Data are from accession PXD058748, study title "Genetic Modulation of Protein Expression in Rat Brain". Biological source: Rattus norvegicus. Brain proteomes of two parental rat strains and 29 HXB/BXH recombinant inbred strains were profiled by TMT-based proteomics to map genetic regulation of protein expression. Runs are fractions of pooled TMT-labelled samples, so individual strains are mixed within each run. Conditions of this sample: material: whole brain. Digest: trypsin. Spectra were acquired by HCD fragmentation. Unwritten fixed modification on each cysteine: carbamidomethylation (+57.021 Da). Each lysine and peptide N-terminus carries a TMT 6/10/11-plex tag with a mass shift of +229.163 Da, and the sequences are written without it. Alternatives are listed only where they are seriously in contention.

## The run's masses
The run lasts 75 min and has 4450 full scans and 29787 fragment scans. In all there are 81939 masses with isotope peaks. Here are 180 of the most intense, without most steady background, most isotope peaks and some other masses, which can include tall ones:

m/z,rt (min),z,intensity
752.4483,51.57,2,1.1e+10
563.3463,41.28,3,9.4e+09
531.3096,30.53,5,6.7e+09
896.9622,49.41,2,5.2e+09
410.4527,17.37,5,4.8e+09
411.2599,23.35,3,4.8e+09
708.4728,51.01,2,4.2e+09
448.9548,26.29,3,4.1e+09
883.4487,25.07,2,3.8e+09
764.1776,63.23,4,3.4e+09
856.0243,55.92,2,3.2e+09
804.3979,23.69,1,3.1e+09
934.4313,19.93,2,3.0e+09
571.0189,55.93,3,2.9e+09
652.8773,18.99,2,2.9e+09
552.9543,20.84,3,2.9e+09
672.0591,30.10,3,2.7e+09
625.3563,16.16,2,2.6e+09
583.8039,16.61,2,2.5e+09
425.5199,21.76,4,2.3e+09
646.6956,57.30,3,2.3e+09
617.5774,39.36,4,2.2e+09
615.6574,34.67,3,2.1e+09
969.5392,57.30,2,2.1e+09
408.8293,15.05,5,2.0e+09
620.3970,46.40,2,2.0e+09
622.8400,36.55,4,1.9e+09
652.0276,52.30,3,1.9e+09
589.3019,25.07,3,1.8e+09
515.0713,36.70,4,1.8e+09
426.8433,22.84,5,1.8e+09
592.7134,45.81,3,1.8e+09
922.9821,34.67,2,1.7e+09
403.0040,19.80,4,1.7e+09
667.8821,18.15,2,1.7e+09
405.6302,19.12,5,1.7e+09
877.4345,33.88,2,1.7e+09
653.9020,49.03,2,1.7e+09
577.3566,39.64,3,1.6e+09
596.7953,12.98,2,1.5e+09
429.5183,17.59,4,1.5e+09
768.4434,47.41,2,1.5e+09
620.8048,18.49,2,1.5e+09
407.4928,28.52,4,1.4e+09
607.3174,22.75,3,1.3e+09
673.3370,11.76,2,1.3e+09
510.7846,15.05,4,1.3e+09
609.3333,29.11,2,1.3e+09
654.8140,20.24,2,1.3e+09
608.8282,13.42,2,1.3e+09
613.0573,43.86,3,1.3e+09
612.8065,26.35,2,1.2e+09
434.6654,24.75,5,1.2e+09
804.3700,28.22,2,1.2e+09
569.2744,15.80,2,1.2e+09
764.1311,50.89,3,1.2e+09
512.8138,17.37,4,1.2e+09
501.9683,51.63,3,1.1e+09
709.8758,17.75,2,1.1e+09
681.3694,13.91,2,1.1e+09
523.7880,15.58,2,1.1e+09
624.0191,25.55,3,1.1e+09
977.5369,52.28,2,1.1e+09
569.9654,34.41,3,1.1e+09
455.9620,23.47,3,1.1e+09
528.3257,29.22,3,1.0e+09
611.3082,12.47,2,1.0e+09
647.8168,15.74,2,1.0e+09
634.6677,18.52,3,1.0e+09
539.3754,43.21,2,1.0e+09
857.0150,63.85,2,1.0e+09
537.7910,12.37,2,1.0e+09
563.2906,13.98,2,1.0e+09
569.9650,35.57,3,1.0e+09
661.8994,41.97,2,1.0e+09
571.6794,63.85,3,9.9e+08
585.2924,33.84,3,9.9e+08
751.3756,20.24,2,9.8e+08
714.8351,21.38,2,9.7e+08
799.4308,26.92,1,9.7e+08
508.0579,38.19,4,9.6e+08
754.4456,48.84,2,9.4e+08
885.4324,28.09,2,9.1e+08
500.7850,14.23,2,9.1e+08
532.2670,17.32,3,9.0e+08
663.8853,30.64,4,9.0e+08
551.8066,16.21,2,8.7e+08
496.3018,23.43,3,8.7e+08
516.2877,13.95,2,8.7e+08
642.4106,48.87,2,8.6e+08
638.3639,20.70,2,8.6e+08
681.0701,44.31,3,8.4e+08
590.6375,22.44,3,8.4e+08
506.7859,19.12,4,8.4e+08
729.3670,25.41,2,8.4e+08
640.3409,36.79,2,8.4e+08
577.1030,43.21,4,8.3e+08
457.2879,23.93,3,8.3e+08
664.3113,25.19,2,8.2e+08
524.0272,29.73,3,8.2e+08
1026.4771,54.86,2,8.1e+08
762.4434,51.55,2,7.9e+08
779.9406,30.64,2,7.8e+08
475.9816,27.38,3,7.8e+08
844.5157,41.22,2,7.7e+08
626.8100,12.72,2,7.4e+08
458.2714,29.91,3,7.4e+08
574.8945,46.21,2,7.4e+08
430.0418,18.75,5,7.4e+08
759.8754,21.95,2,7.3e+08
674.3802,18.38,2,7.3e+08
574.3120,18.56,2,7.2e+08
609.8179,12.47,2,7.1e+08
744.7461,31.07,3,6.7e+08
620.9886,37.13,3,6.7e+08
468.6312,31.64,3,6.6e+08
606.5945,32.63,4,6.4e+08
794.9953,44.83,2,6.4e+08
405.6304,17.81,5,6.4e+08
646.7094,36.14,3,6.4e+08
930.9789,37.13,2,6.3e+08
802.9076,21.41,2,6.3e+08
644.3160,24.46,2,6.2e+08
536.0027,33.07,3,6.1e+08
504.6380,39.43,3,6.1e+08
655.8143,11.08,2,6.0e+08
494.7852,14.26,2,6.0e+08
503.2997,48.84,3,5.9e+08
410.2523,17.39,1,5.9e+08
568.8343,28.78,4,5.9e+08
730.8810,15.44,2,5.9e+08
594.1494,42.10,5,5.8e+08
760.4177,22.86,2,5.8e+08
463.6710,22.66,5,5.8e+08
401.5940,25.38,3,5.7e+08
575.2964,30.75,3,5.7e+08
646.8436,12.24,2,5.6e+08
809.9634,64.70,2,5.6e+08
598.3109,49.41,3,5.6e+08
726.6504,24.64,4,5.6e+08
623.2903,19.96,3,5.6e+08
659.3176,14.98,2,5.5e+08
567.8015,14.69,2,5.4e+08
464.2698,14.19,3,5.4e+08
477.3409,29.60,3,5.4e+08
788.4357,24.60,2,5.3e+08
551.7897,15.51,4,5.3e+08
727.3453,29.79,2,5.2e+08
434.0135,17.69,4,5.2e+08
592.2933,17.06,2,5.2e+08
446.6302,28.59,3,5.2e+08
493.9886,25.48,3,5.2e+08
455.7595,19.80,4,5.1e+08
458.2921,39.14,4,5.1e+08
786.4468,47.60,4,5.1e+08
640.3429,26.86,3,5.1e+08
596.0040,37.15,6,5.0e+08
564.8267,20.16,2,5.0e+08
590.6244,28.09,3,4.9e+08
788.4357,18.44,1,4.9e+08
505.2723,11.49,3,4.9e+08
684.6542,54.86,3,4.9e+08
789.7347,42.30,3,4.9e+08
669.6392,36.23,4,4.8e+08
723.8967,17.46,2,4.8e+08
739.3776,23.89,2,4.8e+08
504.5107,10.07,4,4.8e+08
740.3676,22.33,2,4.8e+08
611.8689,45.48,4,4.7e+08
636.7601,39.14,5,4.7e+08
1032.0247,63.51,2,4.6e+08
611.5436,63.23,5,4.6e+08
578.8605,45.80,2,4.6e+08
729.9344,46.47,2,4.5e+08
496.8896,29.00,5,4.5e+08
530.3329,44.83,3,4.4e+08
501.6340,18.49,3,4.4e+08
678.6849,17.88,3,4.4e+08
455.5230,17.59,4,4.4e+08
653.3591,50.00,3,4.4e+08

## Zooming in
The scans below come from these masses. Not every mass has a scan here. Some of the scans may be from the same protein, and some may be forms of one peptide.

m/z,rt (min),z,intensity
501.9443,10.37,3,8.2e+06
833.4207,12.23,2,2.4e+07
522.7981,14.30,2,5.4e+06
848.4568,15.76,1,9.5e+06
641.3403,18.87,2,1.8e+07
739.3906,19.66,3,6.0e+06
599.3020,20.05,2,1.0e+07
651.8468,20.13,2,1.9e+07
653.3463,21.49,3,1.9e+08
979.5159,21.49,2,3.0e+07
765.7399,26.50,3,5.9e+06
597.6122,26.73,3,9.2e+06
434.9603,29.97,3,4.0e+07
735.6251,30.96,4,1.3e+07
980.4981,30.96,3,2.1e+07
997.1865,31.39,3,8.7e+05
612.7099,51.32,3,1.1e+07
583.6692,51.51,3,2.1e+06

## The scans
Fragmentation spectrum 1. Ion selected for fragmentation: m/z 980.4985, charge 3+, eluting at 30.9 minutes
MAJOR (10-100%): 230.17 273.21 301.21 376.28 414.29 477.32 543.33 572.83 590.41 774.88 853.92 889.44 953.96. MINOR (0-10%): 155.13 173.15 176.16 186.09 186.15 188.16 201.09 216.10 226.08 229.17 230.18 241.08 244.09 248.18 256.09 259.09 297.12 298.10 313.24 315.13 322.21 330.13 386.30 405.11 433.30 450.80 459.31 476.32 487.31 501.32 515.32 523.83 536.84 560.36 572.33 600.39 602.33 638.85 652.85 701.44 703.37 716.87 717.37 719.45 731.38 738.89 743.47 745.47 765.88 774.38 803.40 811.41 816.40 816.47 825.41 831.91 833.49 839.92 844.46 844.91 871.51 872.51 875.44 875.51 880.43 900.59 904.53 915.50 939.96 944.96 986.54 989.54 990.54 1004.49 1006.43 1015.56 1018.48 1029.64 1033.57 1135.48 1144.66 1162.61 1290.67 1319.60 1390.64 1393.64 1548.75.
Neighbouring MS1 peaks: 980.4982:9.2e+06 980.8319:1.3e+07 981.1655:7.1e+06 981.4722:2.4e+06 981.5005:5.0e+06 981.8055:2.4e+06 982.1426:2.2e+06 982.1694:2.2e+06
What it could be:
  AIEKEDCEDTGAEEANELTK [confident, 99%]
Source protein: Adenylate cyclase type 9 (Adcy9, M0R5U4)
Marked peaks:
AN internal: 186.09
AE internal: 201.09
NE-CO internal: 216.10
NE-H2O internal: 226.08
whole tag: 230.17
EE-H2O internal: 241.08
NE internal: 244.09
EE internal: 259.09
a1: 273.21
EAN-H2O internal: 297.12
b1: 301.21
EAN internal: 315.13
AEE internal: 330.13
y1: 376.28
a2: 386.30
EDC internal: 405.11
b2: 414.29
b4++: 450.80
y2-H2O: 459.31
y2: 477.32
EK internal: 487.31
b5++: 515.32
b3: 543.33
b6++: 572.83
y3: 590.41
IEK internal: 600.39
KED internal: 602.33
b7++: 652.85
y4-H2O: 701.44
b8++: 717.37
y4: 719.45
EKED internal: 731.38
b9-H2O++: 765.88
b9++: 774.88
b10-H2O++: 816.40
y5-NH3: 816.47
b10++: 825.41
y5: 833.49
b11-H2O++: 844.91
b11++: 853.92
b12-H2O++: 880.43
b12++: 889.44
b4: 900.59
y6: 904.53
b13-H2O++: 944.96
b13++: 953.96
y7-H2O: 1015.56
b14++: 1018.48
b5: 1029.64
y7: 1033.57
b6: 1144.66
y8: 1162.61
y10: 1290.67
b9: 1548.75

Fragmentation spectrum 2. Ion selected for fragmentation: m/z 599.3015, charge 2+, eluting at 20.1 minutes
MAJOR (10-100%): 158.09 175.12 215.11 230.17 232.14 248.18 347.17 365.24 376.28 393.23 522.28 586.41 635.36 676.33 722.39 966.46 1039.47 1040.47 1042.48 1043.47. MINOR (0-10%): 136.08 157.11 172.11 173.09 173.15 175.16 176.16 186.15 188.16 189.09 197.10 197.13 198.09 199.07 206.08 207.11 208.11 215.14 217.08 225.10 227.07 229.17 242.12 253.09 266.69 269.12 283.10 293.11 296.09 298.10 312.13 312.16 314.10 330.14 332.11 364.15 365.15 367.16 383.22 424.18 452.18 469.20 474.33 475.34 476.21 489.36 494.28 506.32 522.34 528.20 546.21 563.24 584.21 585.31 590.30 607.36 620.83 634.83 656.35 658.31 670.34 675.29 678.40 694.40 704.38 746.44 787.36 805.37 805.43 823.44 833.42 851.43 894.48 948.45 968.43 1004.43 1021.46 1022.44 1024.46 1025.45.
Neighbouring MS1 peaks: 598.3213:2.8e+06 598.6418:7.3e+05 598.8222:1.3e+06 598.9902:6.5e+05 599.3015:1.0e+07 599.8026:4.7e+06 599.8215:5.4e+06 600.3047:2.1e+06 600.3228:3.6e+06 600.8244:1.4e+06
What it could be:
  YELSEDGR [confident, 99%]
Source protein: Inactive phospholipase C-like protein 1 (Plcl1, Q62688)
Marked peaks:
immonium Y: 136.08
y1-H2O: 157.11
y1-NH3: 158.09
y1: 175.12
SE-CO internal: 189.09
SE-H2O internal: 199.07
y2-NH3: 215.11
SE internal: 217.08
whole tag: 230.17
y2: 232.14
SED-H2O internal: 314.10
y3-NH3: 330.14
SED internal: 332.11
y3: 347.17
a1: 365.24
b1: 393.23
y4: 476.21
a2: 494.28
b2: 522.28
y5-NH3: 546.21
y5: 563.24
p-H2O++: 590.30
a3: 607.36
b3: 635.36
y6-H2O: 658.31
y6: 676.33
a4: 694.40
b4-H2O: 704.38
b4: 722.39
y7-H2O: 787.36
y7: 805.37
a5: 823.44
b5-H2O: 833.42
b5: 851.43
b6-H2O: 948.45
b6: 966.46

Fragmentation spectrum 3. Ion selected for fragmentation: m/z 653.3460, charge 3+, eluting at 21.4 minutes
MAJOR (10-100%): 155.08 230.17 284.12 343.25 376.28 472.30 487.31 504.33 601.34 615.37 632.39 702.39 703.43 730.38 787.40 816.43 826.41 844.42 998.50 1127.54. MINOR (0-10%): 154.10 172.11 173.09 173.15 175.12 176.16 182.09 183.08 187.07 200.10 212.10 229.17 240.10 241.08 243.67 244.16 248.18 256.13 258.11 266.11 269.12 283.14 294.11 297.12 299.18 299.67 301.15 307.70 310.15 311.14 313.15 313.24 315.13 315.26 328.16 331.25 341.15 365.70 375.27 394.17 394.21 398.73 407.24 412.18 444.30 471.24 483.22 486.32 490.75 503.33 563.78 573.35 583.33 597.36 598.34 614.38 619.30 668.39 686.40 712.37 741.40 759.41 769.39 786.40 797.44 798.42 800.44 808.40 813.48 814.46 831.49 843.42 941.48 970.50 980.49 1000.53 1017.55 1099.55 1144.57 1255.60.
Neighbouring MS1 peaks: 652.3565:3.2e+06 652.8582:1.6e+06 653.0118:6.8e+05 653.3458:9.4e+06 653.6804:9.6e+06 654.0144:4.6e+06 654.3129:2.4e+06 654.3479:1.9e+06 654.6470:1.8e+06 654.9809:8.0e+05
What it could be:
  LEEEGGPGEQAQQK [confident, 99%]
Source protein: Transcription elongation factor A like 5 (Tceal5, M0RDJ7)
Marked peaks:
GP internal: 155.08
QA-CO internal: 172.11
EG internal: 187.07
QA internal: 200.10
GGP internal: 212.10
whole tag: 230.17
EQ-H2O internal: 240.10
y2-NH3++: 244.16
EQ internal: 258.11
PGE-H2O internal: 266.11
GGPG internal: 269.12
PGE internal: 284.12
GEQ-H2O internal: 297.12
GEQ internal: 315.13
a1: 315.26
QAQ internal: 328.16
EGGP internal: 341.15
b1: 343.25
y1: 376.28
PGEQ internal: 412.18
a2: 444.30
b2: 472.30
PGEQA internal: 483.22
y2-H2O: 486.32
y2-NH3: 487.31
y2: 504.33
a3: 573.35
b3-H2O: 583.33
b3: 601.34
y3-H2O: 614.38
y3-NH3: 615.37
y3: 632.39
y4-NH3: 686.40
a4: 702.39
y4: 703.43
b4-H2O: 712.37
b4: 730.38
a5: 759.41
b5-H2O: 769.39
b5: 787.40
y5-NH3: 814.46
a6: 816.43
b6-H2O: 826.41
y5: 831.49
b6: 844.42
b7: 941.48
a8: 970.50
b8-H2O: 980.49
b8: 998.50
y7-NH3: 1000.53
y7: 1017.55
a9: 1099.55
b9: 1127.54
b10: 1255.60

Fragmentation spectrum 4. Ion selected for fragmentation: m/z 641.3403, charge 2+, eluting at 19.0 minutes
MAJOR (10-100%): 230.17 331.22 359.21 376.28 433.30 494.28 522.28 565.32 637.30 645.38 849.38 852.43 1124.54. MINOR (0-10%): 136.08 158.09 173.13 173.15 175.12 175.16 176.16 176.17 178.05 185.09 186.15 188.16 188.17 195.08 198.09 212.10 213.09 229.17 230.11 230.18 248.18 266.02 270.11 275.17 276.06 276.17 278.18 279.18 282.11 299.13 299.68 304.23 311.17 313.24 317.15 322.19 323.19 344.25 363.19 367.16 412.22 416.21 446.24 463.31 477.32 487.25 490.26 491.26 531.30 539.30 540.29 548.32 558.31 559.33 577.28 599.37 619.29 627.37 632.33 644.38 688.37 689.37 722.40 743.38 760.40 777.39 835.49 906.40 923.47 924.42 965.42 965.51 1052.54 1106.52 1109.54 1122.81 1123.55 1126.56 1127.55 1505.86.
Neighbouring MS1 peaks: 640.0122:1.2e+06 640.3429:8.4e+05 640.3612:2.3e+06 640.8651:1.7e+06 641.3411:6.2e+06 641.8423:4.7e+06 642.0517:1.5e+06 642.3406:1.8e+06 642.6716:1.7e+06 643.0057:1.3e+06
What it could be:
  EYDPDGK [confident, 99%]
Source protein: Ryanodine receptor 2 (Ryr2, B0LPN4)
Marked peaks:
immonium Y: 136.08
DP-CO internal: 185.09
DP internal: 213.09
whole tag: 230.17
PDG internal: 270.11
y4++: 323.19
a1: 331.22
b1: 359.21
y1: 376.28
y2: 433.30
a2: 494.28
b2: 522.28
y3-NH3: 531.30
y3: 548.32
b3-H2O: 619.29
y4-H2O: 627.37
p-H2O++: 632.33
b3: 637.30
y4: 645.38
y5-NH3: 743.38
y5: 760.40
b5: 849.38
b6: 906.40
y6: 923.47

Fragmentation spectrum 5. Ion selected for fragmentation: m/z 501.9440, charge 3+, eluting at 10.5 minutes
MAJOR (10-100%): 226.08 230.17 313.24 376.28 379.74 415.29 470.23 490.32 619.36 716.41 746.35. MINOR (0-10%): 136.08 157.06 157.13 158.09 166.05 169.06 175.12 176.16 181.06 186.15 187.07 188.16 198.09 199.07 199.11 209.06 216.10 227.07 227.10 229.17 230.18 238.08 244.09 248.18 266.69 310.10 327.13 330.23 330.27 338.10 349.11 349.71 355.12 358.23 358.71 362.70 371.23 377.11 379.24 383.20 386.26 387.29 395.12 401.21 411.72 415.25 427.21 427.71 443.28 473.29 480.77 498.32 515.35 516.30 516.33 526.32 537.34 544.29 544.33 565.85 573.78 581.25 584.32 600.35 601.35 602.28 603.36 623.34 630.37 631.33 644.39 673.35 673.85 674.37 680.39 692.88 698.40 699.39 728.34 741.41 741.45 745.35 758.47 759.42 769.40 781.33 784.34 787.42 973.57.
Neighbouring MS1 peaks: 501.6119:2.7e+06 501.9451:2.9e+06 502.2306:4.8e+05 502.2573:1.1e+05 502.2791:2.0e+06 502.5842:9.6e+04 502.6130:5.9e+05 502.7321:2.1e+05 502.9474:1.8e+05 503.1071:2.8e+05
What it could be:
  QGESDPERK [confident, 99%]
Source protein: Cullin-3 (Cul3, B5DF89)
Marked peaks:
whole tag: 230.17
y2++: 266.69
a1: 330.23
b1: 358.23
y4-NH3++: 371.23
y1: 376.28
y4++: 379.74
PER internal: 383.20
b2: 415.25
y6++: 480.77
y2-NH3: 515.35
a3: 516.30
b3: 544.29
b4: 631.33
y3-NH3: 644.39
b5-H2O: 728.34
y4-NH3: 741.45
b5: 746.35
y4: 758.47

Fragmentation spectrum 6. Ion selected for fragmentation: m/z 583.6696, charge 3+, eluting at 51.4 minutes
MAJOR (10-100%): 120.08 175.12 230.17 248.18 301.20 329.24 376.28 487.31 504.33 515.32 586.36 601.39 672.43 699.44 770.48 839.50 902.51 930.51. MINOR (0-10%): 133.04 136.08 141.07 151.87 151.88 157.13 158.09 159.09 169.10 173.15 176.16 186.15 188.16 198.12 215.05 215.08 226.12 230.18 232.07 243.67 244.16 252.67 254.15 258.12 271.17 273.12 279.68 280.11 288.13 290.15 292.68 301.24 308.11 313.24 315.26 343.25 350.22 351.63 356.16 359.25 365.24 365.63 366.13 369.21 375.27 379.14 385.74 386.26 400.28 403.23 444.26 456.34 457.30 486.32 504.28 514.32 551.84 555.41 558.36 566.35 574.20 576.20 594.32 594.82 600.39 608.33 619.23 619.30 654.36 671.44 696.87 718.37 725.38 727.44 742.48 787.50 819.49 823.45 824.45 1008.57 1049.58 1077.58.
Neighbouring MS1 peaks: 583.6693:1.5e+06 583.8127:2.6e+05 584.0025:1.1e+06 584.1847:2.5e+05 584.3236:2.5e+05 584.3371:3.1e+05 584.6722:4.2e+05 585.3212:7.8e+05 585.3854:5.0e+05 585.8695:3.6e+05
What it could be:
  VWAIACFAPQK [confident, 99%]
Source protein: Protein argonaute-1 (Ago1, A0A8I5Y871)
Marked peaks:
immonium F: 120.08
immonium C(cam): 133.04
immonium W: 159.09
AP internal: 169.10
PQ-CO internal: 198.12
PQ internal: 226.12
whole tag: 230.17
AC internal: 232.07
y2-NH3++: 244.16
y2++: 252.67
WA internal: 258.12
CF-CO internal: 280.11
y3-NH3++: 292.68
y3++: 301.20
a1: 301.24
CF internal: 308.11
b1: 329.24
y1-NH3: 359.25
y1: 376.28
ACF internal: 379.14
y2-H2O: 486.32
y2-NH3: 487.31
y2: 504.33
b2: 515.32
a3: 558.36
b3: 586.36
y3: 601.39
a4: 671.44
y4: 672.43
b4: 699.44
a5: 742.48
b5: 770.48
y5: 819.49
a6: 902.51
b6: 930.51
a7: 1049.58
b7: 1077.58

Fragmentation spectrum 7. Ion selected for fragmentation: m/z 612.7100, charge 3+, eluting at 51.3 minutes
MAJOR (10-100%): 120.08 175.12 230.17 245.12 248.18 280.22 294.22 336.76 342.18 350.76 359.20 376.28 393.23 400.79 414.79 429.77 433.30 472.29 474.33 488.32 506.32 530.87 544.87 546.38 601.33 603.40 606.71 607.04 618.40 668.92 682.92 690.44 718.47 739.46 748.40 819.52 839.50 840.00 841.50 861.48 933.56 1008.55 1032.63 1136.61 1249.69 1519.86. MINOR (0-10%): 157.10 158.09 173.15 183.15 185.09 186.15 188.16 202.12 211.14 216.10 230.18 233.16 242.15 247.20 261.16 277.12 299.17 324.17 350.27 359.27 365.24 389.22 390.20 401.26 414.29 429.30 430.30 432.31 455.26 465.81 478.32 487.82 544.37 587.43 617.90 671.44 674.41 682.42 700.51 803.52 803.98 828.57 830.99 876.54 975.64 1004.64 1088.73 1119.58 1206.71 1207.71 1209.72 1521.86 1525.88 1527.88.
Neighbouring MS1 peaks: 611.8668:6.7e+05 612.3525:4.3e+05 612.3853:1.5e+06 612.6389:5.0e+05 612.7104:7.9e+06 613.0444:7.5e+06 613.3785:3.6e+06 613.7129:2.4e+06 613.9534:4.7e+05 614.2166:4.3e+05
What it could be:
  KLQFLFELPSR [confident, 99%]
Source protein: Vacuolar protein sorting-associated protein 51 homolog (Vps51, A6HZC7)
Marked peaks:
immonium F: 120.08
PS-CO internal: 157.10
y1-NH3: 158.09
y1: 175.12
LP-CO internal: 183.15
PS internal: 185.09
LP internal: 211.14
whole tag: 230.17
FL-CO internal: 233.16
LQ internal: 242.15
y2-NH3: 245.12
FL internal: 261.16
FE internal: 277.12
b1++: 294.22
y3-NH3: 342.18
b2++: 350.76
y3: 359.20
LQF internal: 389.22
LFE internal: 390.20
b3++: 414.79
y4-NH3: 455.26
y4: 472.29
b4++: 488.32
b5++: 544.87
b1: 587.43
y5: 601.33
p-H2O+++: 606.71
p-NH3+++: 607.04
b6++: 618.40
b7-NH3++: 674.41
b7++: 682.92
b2: 700.51
b8++: 739.46
y6: 748.40
b3: 828.57
y7: 861.48
b4: 975.64
y8: 1008.55
b5: 1088.73
y9-NH3: 1119.58
y9: 1136.61
y10: 1249.69

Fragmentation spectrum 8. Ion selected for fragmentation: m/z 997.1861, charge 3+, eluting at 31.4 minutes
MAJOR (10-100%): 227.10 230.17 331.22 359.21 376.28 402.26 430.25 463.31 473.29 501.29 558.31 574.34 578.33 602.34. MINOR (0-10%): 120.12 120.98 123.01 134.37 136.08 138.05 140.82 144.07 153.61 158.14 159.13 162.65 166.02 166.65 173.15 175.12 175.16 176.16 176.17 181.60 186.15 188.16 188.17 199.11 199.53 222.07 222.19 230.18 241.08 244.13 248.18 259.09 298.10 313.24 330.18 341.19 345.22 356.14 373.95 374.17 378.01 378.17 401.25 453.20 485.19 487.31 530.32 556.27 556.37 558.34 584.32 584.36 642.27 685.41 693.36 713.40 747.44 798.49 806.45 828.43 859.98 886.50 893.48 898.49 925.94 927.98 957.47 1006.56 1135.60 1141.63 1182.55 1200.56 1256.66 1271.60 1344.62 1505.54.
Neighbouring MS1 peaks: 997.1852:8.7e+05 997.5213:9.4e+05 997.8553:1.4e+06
What it could be:
  EAATPEEEGGAPEKEISIDDSK [confident, 99%]
Source protein: Ryanodine receptor 2 (Ryr2, B0LPN4)
Marked peaks:
TP internal: 199.11
PE internal: 227.10
whole tag: 230.17
EE-H2O internal: 241.08
AAT internal: 244.13
EE internal: 259.09
a1: 331.22
PEE internal: 356.14
b1: 359.21
y1: 376.28
a2: 402.26
b2: 430.25
y2: 463.31
a3: 473.29
PEEE internal: 485.19
EK internal: 487.31
b3: 501.29
a4: 574.34
y3: 578.33
b4-H2O: 584.32
PEK internal: 584.36
b4: 602.34
y4: 693.36
PEKE internal: 713.40
y5: 806.45
b6: 828.43
y11++: 859.98
y12-H2O++: 886.50
y6: 893.48
b14++: 927.98
b7: 957.47
y7: 1006.56
y8: 1135.60
b10-H2O: 1182.55
b10: 1200.56
b11: 1271.60

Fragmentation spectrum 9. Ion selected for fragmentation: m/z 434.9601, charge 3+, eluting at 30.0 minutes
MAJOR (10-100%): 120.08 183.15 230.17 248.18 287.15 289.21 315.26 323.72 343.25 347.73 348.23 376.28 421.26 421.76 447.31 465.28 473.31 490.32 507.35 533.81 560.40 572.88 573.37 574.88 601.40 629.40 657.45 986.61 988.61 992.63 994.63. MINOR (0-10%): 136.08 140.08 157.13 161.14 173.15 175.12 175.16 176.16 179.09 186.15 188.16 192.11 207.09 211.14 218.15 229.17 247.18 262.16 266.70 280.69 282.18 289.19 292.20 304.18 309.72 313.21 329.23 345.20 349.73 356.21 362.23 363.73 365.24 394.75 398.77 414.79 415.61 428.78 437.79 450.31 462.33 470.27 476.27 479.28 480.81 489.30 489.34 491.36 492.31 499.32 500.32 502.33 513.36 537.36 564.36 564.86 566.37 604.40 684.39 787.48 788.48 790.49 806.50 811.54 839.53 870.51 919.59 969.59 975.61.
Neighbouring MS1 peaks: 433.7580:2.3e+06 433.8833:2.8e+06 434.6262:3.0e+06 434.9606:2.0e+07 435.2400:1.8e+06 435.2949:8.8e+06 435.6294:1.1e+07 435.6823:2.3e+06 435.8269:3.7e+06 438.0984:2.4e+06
What it could be:
  IFRPLAK [confident, 99%]
Source protein: Growth differentiation factor 1 (Cers1, Q1HL14)
Marked peaks:
immonium F: 120.08
whole tag: 230.17
PLA internal: 282.18
a1: 315.26
b3++: 323.72
y4++: 329.23
b1: 343.25
b4-NH3++: 363.73
y1: 376.28
y5-NH3++: 398.77
b5++: 428.78
y2: 447.31
a2: 462.33
y6++: 480.81
b2: 490.32
y3: 560.40
b3-NH3: 629.40
y4: 657.45
b5-NH3: 839.53

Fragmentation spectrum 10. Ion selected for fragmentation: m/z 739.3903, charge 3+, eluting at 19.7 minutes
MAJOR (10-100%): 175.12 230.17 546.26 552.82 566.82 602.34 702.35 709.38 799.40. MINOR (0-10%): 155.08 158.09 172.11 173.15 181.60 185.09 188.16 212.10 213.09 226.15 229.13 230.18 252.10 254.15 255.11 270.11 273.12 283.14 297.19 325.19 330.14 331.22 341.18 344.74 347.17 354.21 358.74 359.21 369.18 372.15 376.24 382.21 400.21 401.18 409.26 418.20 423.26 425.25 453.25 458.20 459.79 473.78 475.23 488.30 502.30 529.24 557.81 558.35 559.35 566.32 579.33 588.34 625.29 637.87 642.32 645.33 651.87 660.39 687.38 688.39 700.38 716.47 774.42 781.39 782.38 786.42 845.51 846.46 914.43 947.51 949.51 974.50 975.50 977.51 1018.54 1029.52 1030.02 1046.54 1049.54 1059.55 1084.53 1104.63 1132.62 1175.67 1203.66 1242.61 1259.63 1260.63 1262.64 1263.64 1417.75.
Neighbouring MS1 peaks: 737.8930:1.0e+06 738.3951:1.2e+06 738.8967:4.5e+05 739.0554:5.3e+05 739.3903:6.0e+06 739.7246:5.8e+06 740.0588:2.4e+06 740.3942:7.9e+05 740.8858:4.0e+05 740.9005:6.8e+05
What it could be:
  EKETGEAVDPGVAGAGDR [confident, 99%]
Source protein: Glutamate-rich 5 (Erich5, F1M6T7)
Marked peaks:
PG internal: 155.08
y1-NH3: 158.09
y1: 175.12
DP-CO internal: 185.09
DP internal: 213.09
whole tag: 230.17
PGV internal: 254.15
DPG internal: 270.11
y2-NH3: 273.12
PGVA internal: 325.19
y3-NH3: 330.14
a1: 331.22
y3: 347.17
b2++: 358.74
b1: 359.21
VDPG internal: 369.18
PGVAG internal: 382.21
y9++: 400.21
y4-NH3: 401.18
y4: 418.20
b3++: 423.26
PGVAGA internal: 453.25
y5-NH3: 458.20
b4++: 473.78
y5: 475.23
b5++: 502.30
y6-NH3: 529.24
y6: 546.26
b6-H2O++: 557.81
b6++: 566.82
b7++: 602.34
y7: 645.33
b8++: 651.87
b9-H2O++: 700.38
y8: 702.35
b9++: 709.38
b2: 716.47
y9-H2O: 781.39
y9-NH3: 782.38
b11++: 786.42
y9: 799.40
b3: 845.51
y10: 914.43
y12: 1084.53
a6: 1104.63
b6: 1132.62
a7: 1175.67
b7: 1203.66
b9: 1417.75

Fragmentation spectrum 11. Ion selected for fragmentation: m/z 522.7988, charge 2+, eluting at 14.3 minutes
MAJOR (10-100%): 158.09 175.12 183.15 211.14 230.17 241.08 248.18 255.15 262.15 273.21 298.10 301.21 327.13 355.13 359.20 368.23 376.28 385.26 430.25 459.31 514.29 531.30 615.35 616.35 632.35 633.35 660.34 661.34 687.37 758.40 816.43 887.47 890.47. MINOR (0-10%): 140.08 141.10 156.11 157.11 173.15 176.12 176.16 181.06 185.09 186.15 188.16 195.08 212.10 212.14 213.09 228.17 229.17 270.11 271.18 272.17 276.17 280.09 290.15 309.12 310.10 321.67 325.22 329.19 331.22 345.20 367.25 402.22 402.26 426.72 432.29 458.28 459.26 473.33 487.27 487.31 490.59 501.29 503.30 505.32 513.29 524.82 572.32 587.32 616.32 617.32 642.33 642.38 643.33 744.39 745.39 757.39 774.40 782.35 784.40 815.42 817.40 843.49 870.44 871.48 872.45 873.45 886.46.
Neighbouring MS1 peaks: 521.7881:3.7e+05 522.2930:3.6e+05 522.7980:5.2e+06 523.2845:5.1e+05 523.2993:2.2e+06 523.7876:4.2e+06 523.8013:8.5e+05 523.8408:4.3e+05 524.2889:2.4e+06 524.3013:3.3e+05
What it could be:
  AETEPLR [confident, 99%]
Source protein: Glutamate-rich 5 (Erich5, F1M6T7)
Marked peaks:
y1-H2O: 157.11
y1-NH3: 158.09
y1: 175.12
whole tag: 230.17
y2-NH3: 271.18
a1: 273.21
b1: 301.21
y3-H2O: 367.25
y3-NH3: 368.23
y3: 385.26
a2: 402.26
b2: 430.25
a3: 503.30
b3-H2O: 513.29
y4: 514.29
b3: 531.30
y5: 615.35
a4: 632.35
b4-H2O: 642.33
b4: 660.34
y6: 744.39
b5: 757.39

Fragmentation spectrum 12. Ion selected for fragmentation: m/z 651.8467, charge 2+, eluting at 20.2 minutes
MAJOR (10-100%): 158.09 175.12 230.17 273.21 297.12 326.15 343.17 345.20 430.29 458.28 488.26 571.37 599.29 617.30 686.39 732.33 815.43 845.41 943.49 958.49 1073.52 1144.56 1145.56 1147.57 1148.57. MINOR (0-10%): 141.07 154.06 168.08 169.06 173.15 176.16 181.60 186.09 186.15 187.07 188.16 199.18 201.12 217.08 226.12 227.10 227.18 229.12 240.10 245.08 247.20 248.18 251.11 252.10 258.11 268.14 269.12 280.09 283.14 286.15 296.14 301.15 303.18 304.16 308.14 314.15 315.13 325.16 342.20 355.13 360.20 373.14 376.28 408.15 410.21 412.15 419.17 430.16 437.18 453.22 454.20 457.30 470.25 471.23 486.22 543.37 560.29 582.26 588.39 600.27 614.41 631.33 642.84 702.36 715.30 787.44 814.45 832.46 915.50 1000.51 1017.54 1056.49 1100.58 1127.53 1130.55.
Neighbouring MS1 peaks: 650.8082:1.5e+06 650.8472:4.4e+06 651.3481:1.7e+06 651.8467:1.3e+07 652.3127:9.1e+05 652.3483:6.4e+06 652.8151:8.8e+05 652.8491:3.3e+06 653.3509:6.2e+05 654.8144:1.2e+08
What it could be:
  DIIDEQGQR [confident, 99%]
Source protein: Ryanodine receptor 2 (Ryr2, B0LPN4)
Marked peaks:
y1-NH3: 158.09
y1: 175.12
QG internal: 186.09
II-CO internal: 199.18
ID-CO internal: 201.12
DE-CO internal: 217.08
II internal: 227.18
ID internal: 229.12
whole tag: 230.17
EQ-H2O internal: 240.10
DE internal: 245.08
EQ internal: 258.11
y2-NH3: 286.15
EQG-H2O internal: 297.12
y2: 303.18
QGQ internal: 314.15
EQG internal: 315.13
IID internal: 342.20
y3-NH3: 343.17
b1: 345.20
DEQ-H2O internal: 355.13
y3: 360.20
DEQ internal: 373.14
DEQG internal: 430.16
a2: 430.29
b2: 458.28
y4-H2O: 470.25
y4-NH3: 471.23
IDEQ internal: 486.22
y4: 488.26
a3: 543.37
b3: 571.37
y5-H2O: 599.29
y5-NH3: 600.27
y5: 617.30
p-H2O++: 642.84
b4: 686.39
y6-NH3: 715.30
y6: 732.33
a5: 787.44
b5: 815.43
y7: 845.41
a6: 915.50
b6: 943.49
y8: 958.49
b7: 1000.51

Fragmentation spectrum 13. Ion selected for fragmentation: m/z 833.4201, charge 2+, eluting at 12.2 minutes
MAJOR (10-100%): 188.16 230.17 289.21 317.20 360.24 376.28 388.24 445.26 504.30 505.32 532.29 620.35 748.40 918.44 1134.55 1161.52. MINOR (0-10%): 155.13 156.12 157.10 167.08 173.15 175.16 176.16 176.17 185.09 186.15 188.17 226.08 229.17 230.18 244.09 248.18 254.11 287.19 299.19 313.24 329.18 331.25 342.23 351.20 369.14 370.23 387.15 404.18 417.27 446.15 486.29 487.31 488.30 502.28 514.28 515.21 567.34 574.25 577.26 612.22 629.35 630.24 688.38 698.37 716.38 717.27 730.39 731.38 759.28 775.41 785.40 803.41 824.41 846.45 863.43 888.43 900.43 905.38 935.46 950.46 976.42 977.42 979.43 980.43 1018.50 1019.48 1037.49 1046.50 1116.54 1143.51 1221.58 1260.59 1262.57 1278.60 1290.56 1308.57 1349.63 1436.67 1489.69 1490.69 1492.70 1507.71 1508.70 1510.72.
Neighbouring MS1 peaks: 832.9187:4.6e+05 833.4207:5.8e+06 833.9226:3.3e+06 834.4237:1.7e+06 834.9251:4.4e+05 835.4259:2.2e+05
What it could be:
  SAGSPSSDQDEK [confident, 99%]
Source protein: Proline-rich coiled-coil 2C (Prrc2c, A0ABK0LXS5)
Marked peaks:
SP-CO internal: 157.10
SP-H2O internal: 167.08
SP internal: 185.09
whole tag: 230.17
DQ internal: 244.09
a1: 289.21
b1: 317.20
a2: 360.24
b2-H2O: 370.23
y1: 376.28
PSSD internal: 387.15
b2: 388.24
a3: 417.27
b3: 445.26
SDQD internal: 446.15
y2-H2O: 487.31
a4: 504.30
y2: 505.32
b4-H2O: 514.28
PSSDQ internal: 515.21
b4: 532.29
y3: 620.35
b5: 629.35
PSSDQD internal: 630.24
a6: 688.38
b6-H2O: 698.37
b6: 716.38
y4-H2O: 730.39
y4-NH3: 731.38
y4: 748.40
a7: 775.41
b7-H2O: 785.40
b7: 803.41
p-H2O++: 824.41
y5: 863.43
b8-H2O: 900.43
b8: 918.44
y6: 950.46
a9: 1018.50
y7-H2O: 1019.48
y7: 1037.49
b9: 1046.50
y8-H2O: 1116.54
y8: 1134.55
b10-H2O: 1143.51
b10: 1161.52
y9: 1221.58
y10-H2O: 1260.59
a11: 1262.57
y10: 1278.60
b11: 1290.56
y11: 1349.63

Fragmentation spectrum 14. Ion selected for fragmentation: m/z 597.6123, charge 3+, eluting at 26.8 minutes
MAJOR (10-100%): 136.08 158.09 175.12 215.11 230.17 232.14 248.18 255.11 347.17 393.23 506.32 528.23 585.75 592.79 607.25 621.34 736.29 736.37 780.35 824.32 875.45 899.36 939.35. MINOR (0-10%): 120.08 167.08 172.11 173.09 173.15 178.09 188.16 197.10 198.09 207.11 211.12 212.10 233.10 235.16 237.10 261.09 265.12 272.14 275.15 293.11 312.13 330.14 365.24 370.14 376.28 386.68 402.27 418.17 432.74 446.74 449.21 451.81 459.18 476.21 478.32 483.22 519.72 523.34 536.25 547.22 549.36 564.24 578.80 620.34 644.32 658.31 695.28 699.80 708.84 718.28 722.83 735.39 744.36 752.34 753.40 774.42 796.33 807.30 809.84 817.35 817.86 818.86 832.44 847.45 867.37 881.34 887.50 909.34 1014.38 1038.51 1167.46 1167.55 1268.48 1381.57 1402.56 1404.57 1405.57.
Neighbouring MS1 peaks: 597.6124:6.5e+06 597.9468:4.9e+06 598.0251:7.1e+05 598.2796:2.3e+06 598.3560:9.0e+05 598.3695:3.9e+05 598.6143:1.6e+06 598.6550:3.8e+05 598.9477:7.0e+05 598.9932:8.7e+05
What it could be:
  YLDDRYEMEDGR [confident, 99%]
Source protein: Adenylate cyclase type 9 (Adcy9, M0R5U4)
Marked peaks:
immonium Y: 136.08
y1-NH3: 158.09
y1: 175.12
y2-NH3: 215.11
whole tag: 230.17
y2: 232.14
EM-CO internal: 233.10
EM internal: 261.09
YE-CO internal: 265.12
DR internal: 272.14
YE internal: 293.11
y3-NH3: 330.14
y3: 347.17
a1: 365.24
b1: 393.23
b5++: 446.74
RYE internal: 449.21
y4-NH3: 459.18
y4: 476.21
a2: 478.32
b2: 506.32
y8-NH3++: 519.72
y8++: 528.23
DRYE internal: 564.24
y9++: 585.75
b7++: 592.79
y5: 607.25
b3: 621.34
b8++: 658.31
y11++: 699.80
y6-H2O: 718.28
b9++: 722.83
y6: 736.29
b4: 736.37
b10++: 780.35
b5-NH3: 875.45
y7-H2O: 881.34
y7: 899.36
b6-NH3: 1038.51
b7-NH3: 1167.55
y10-NH3: 1268.48
y11-NH3: 1381.57

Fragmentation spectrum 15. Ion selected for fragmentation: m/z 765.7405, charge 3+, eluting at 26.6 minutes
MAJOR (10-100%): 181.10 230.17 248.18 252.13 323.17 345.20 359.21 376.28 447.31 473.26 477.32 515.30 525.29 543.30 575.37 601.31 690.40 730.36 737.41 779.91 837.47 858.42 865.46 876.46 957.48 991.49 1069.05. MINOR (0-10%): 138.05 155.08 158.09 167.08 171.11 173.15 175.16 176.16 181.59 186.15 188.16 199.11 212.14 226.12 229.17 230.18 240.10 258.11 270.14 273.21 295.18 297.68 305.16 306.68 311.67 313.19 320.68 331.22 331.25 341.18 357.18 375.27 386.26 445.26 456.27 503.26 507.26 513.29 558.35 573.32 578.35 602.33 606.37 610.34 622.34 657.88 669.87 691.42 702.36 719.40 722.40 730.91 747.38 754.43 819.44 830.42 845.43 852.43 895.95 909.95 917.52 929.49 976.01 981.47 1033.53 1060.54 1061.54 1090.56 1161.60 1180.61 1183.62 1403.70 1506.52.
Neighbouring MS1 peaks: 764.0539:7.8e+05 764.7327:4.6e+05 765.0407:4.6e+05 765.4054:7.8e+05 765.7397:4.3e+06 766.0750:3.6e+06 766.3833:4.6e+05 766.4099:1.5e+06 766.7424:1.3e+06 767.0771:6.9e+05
What it could be:
  DQQEQVKEDMETK [confident, 99%]
Source protein: Ryanodine receptor 2 (Ryr2, B0LPN4) (or a close relative)
Marked peaks:
whole tag: 230.17
y3-NH3++: 295.18
b1: 345.20
EQV internal: 357.18
y1: 376.28
a2: 445.26
b2: 473.26
y2: 477.32
a3: 573.32
b3: 601.31
KED internal: 602.33
y3: 606.37
b7++: 657.88
y7++: 669.87
a4: 702.36
y8++: 719.40
b8++: 722.40
b4: 730.36
y4: 737.41
b9++: 779.91
a5: 830.42
b10++: 845.43
y5: 852.43
b5: 858.42
b11++: 909.95
a6: 929.49
b6: 957.48
y12++: 976.01
y6: 981.47

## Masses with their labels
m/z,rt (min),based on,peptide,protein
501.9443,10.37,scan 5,QGESDPERK,Cul3
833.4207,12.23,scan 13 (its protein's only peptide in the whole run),SAGSPSSDQDEK,Prrc2c (rests on one peptide)
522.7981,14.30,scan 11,AETEPLR,Erich5
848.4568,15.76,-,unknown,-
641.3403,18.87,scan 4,EYDPDGK,Ryr2
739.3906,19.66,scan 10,EKETGEAVDPGVAGAGDR,Erich5
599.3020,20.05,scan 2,YELSEDGR,Plcl1
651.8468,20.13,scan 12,DIIDEQGQR,Ryr2
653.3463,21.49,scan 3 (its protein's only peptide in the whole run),LEEEGGPGEQAQQK,Tceal5 (rests on one peptide)
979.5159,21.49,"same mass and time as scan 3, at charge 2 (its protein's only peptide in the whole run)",LEEEGGPGEQAQQK,Tceal5 (rests on one peptide)
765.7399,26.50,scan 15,DQQEQVKEDMETK,Ryr2 (or a close relative)
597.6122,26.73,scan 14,YLDDRYEMEDGR,Adcy9
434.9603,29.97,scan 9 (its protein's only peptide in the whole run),IFRPLAK,Cers1 (rests on one peptide)
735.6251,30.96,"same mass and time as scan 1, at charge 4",AIEKEDCEDTGAEEANELTK,Adcy9
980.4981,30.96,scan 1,AIEKEDCEDTGAEEANELTK,Adcy9
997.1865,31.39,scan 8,EAATPEEEGGAPEKEISIDDSK,Ryr2
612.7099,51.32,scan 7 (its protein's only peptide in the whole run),KLQFLFELPSR,Vps51 (rests on one peptide)
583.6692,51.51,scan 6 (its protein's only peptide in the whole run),VWAIACFAPQK,Ago1 (rests on one peptide)

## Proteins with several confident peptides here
- Scans 1 and 14: 2 peptides of Adenylate cyclase type 9 (Adcy9, M0R5U4). These scans cover residues 538-549 and 1347-1366 of its 1373 residues.
- Scans 4, 8, 12 and 15: 4 peptides of Ryanodine receptor 2 (Ryr2, B0LPN4). These scans cover residues 1847-1868, 3884-3892, 4022-4028 and 4863-4875 of its 4955 residues. 1 of the peptides could also come from a close relative.
- Scans 10 and 11: 2 peptides of Glutamate-rich 5 (Erich5, F1M6T7). These scans cover residues 161-167 and 361-378 of its 380 residues.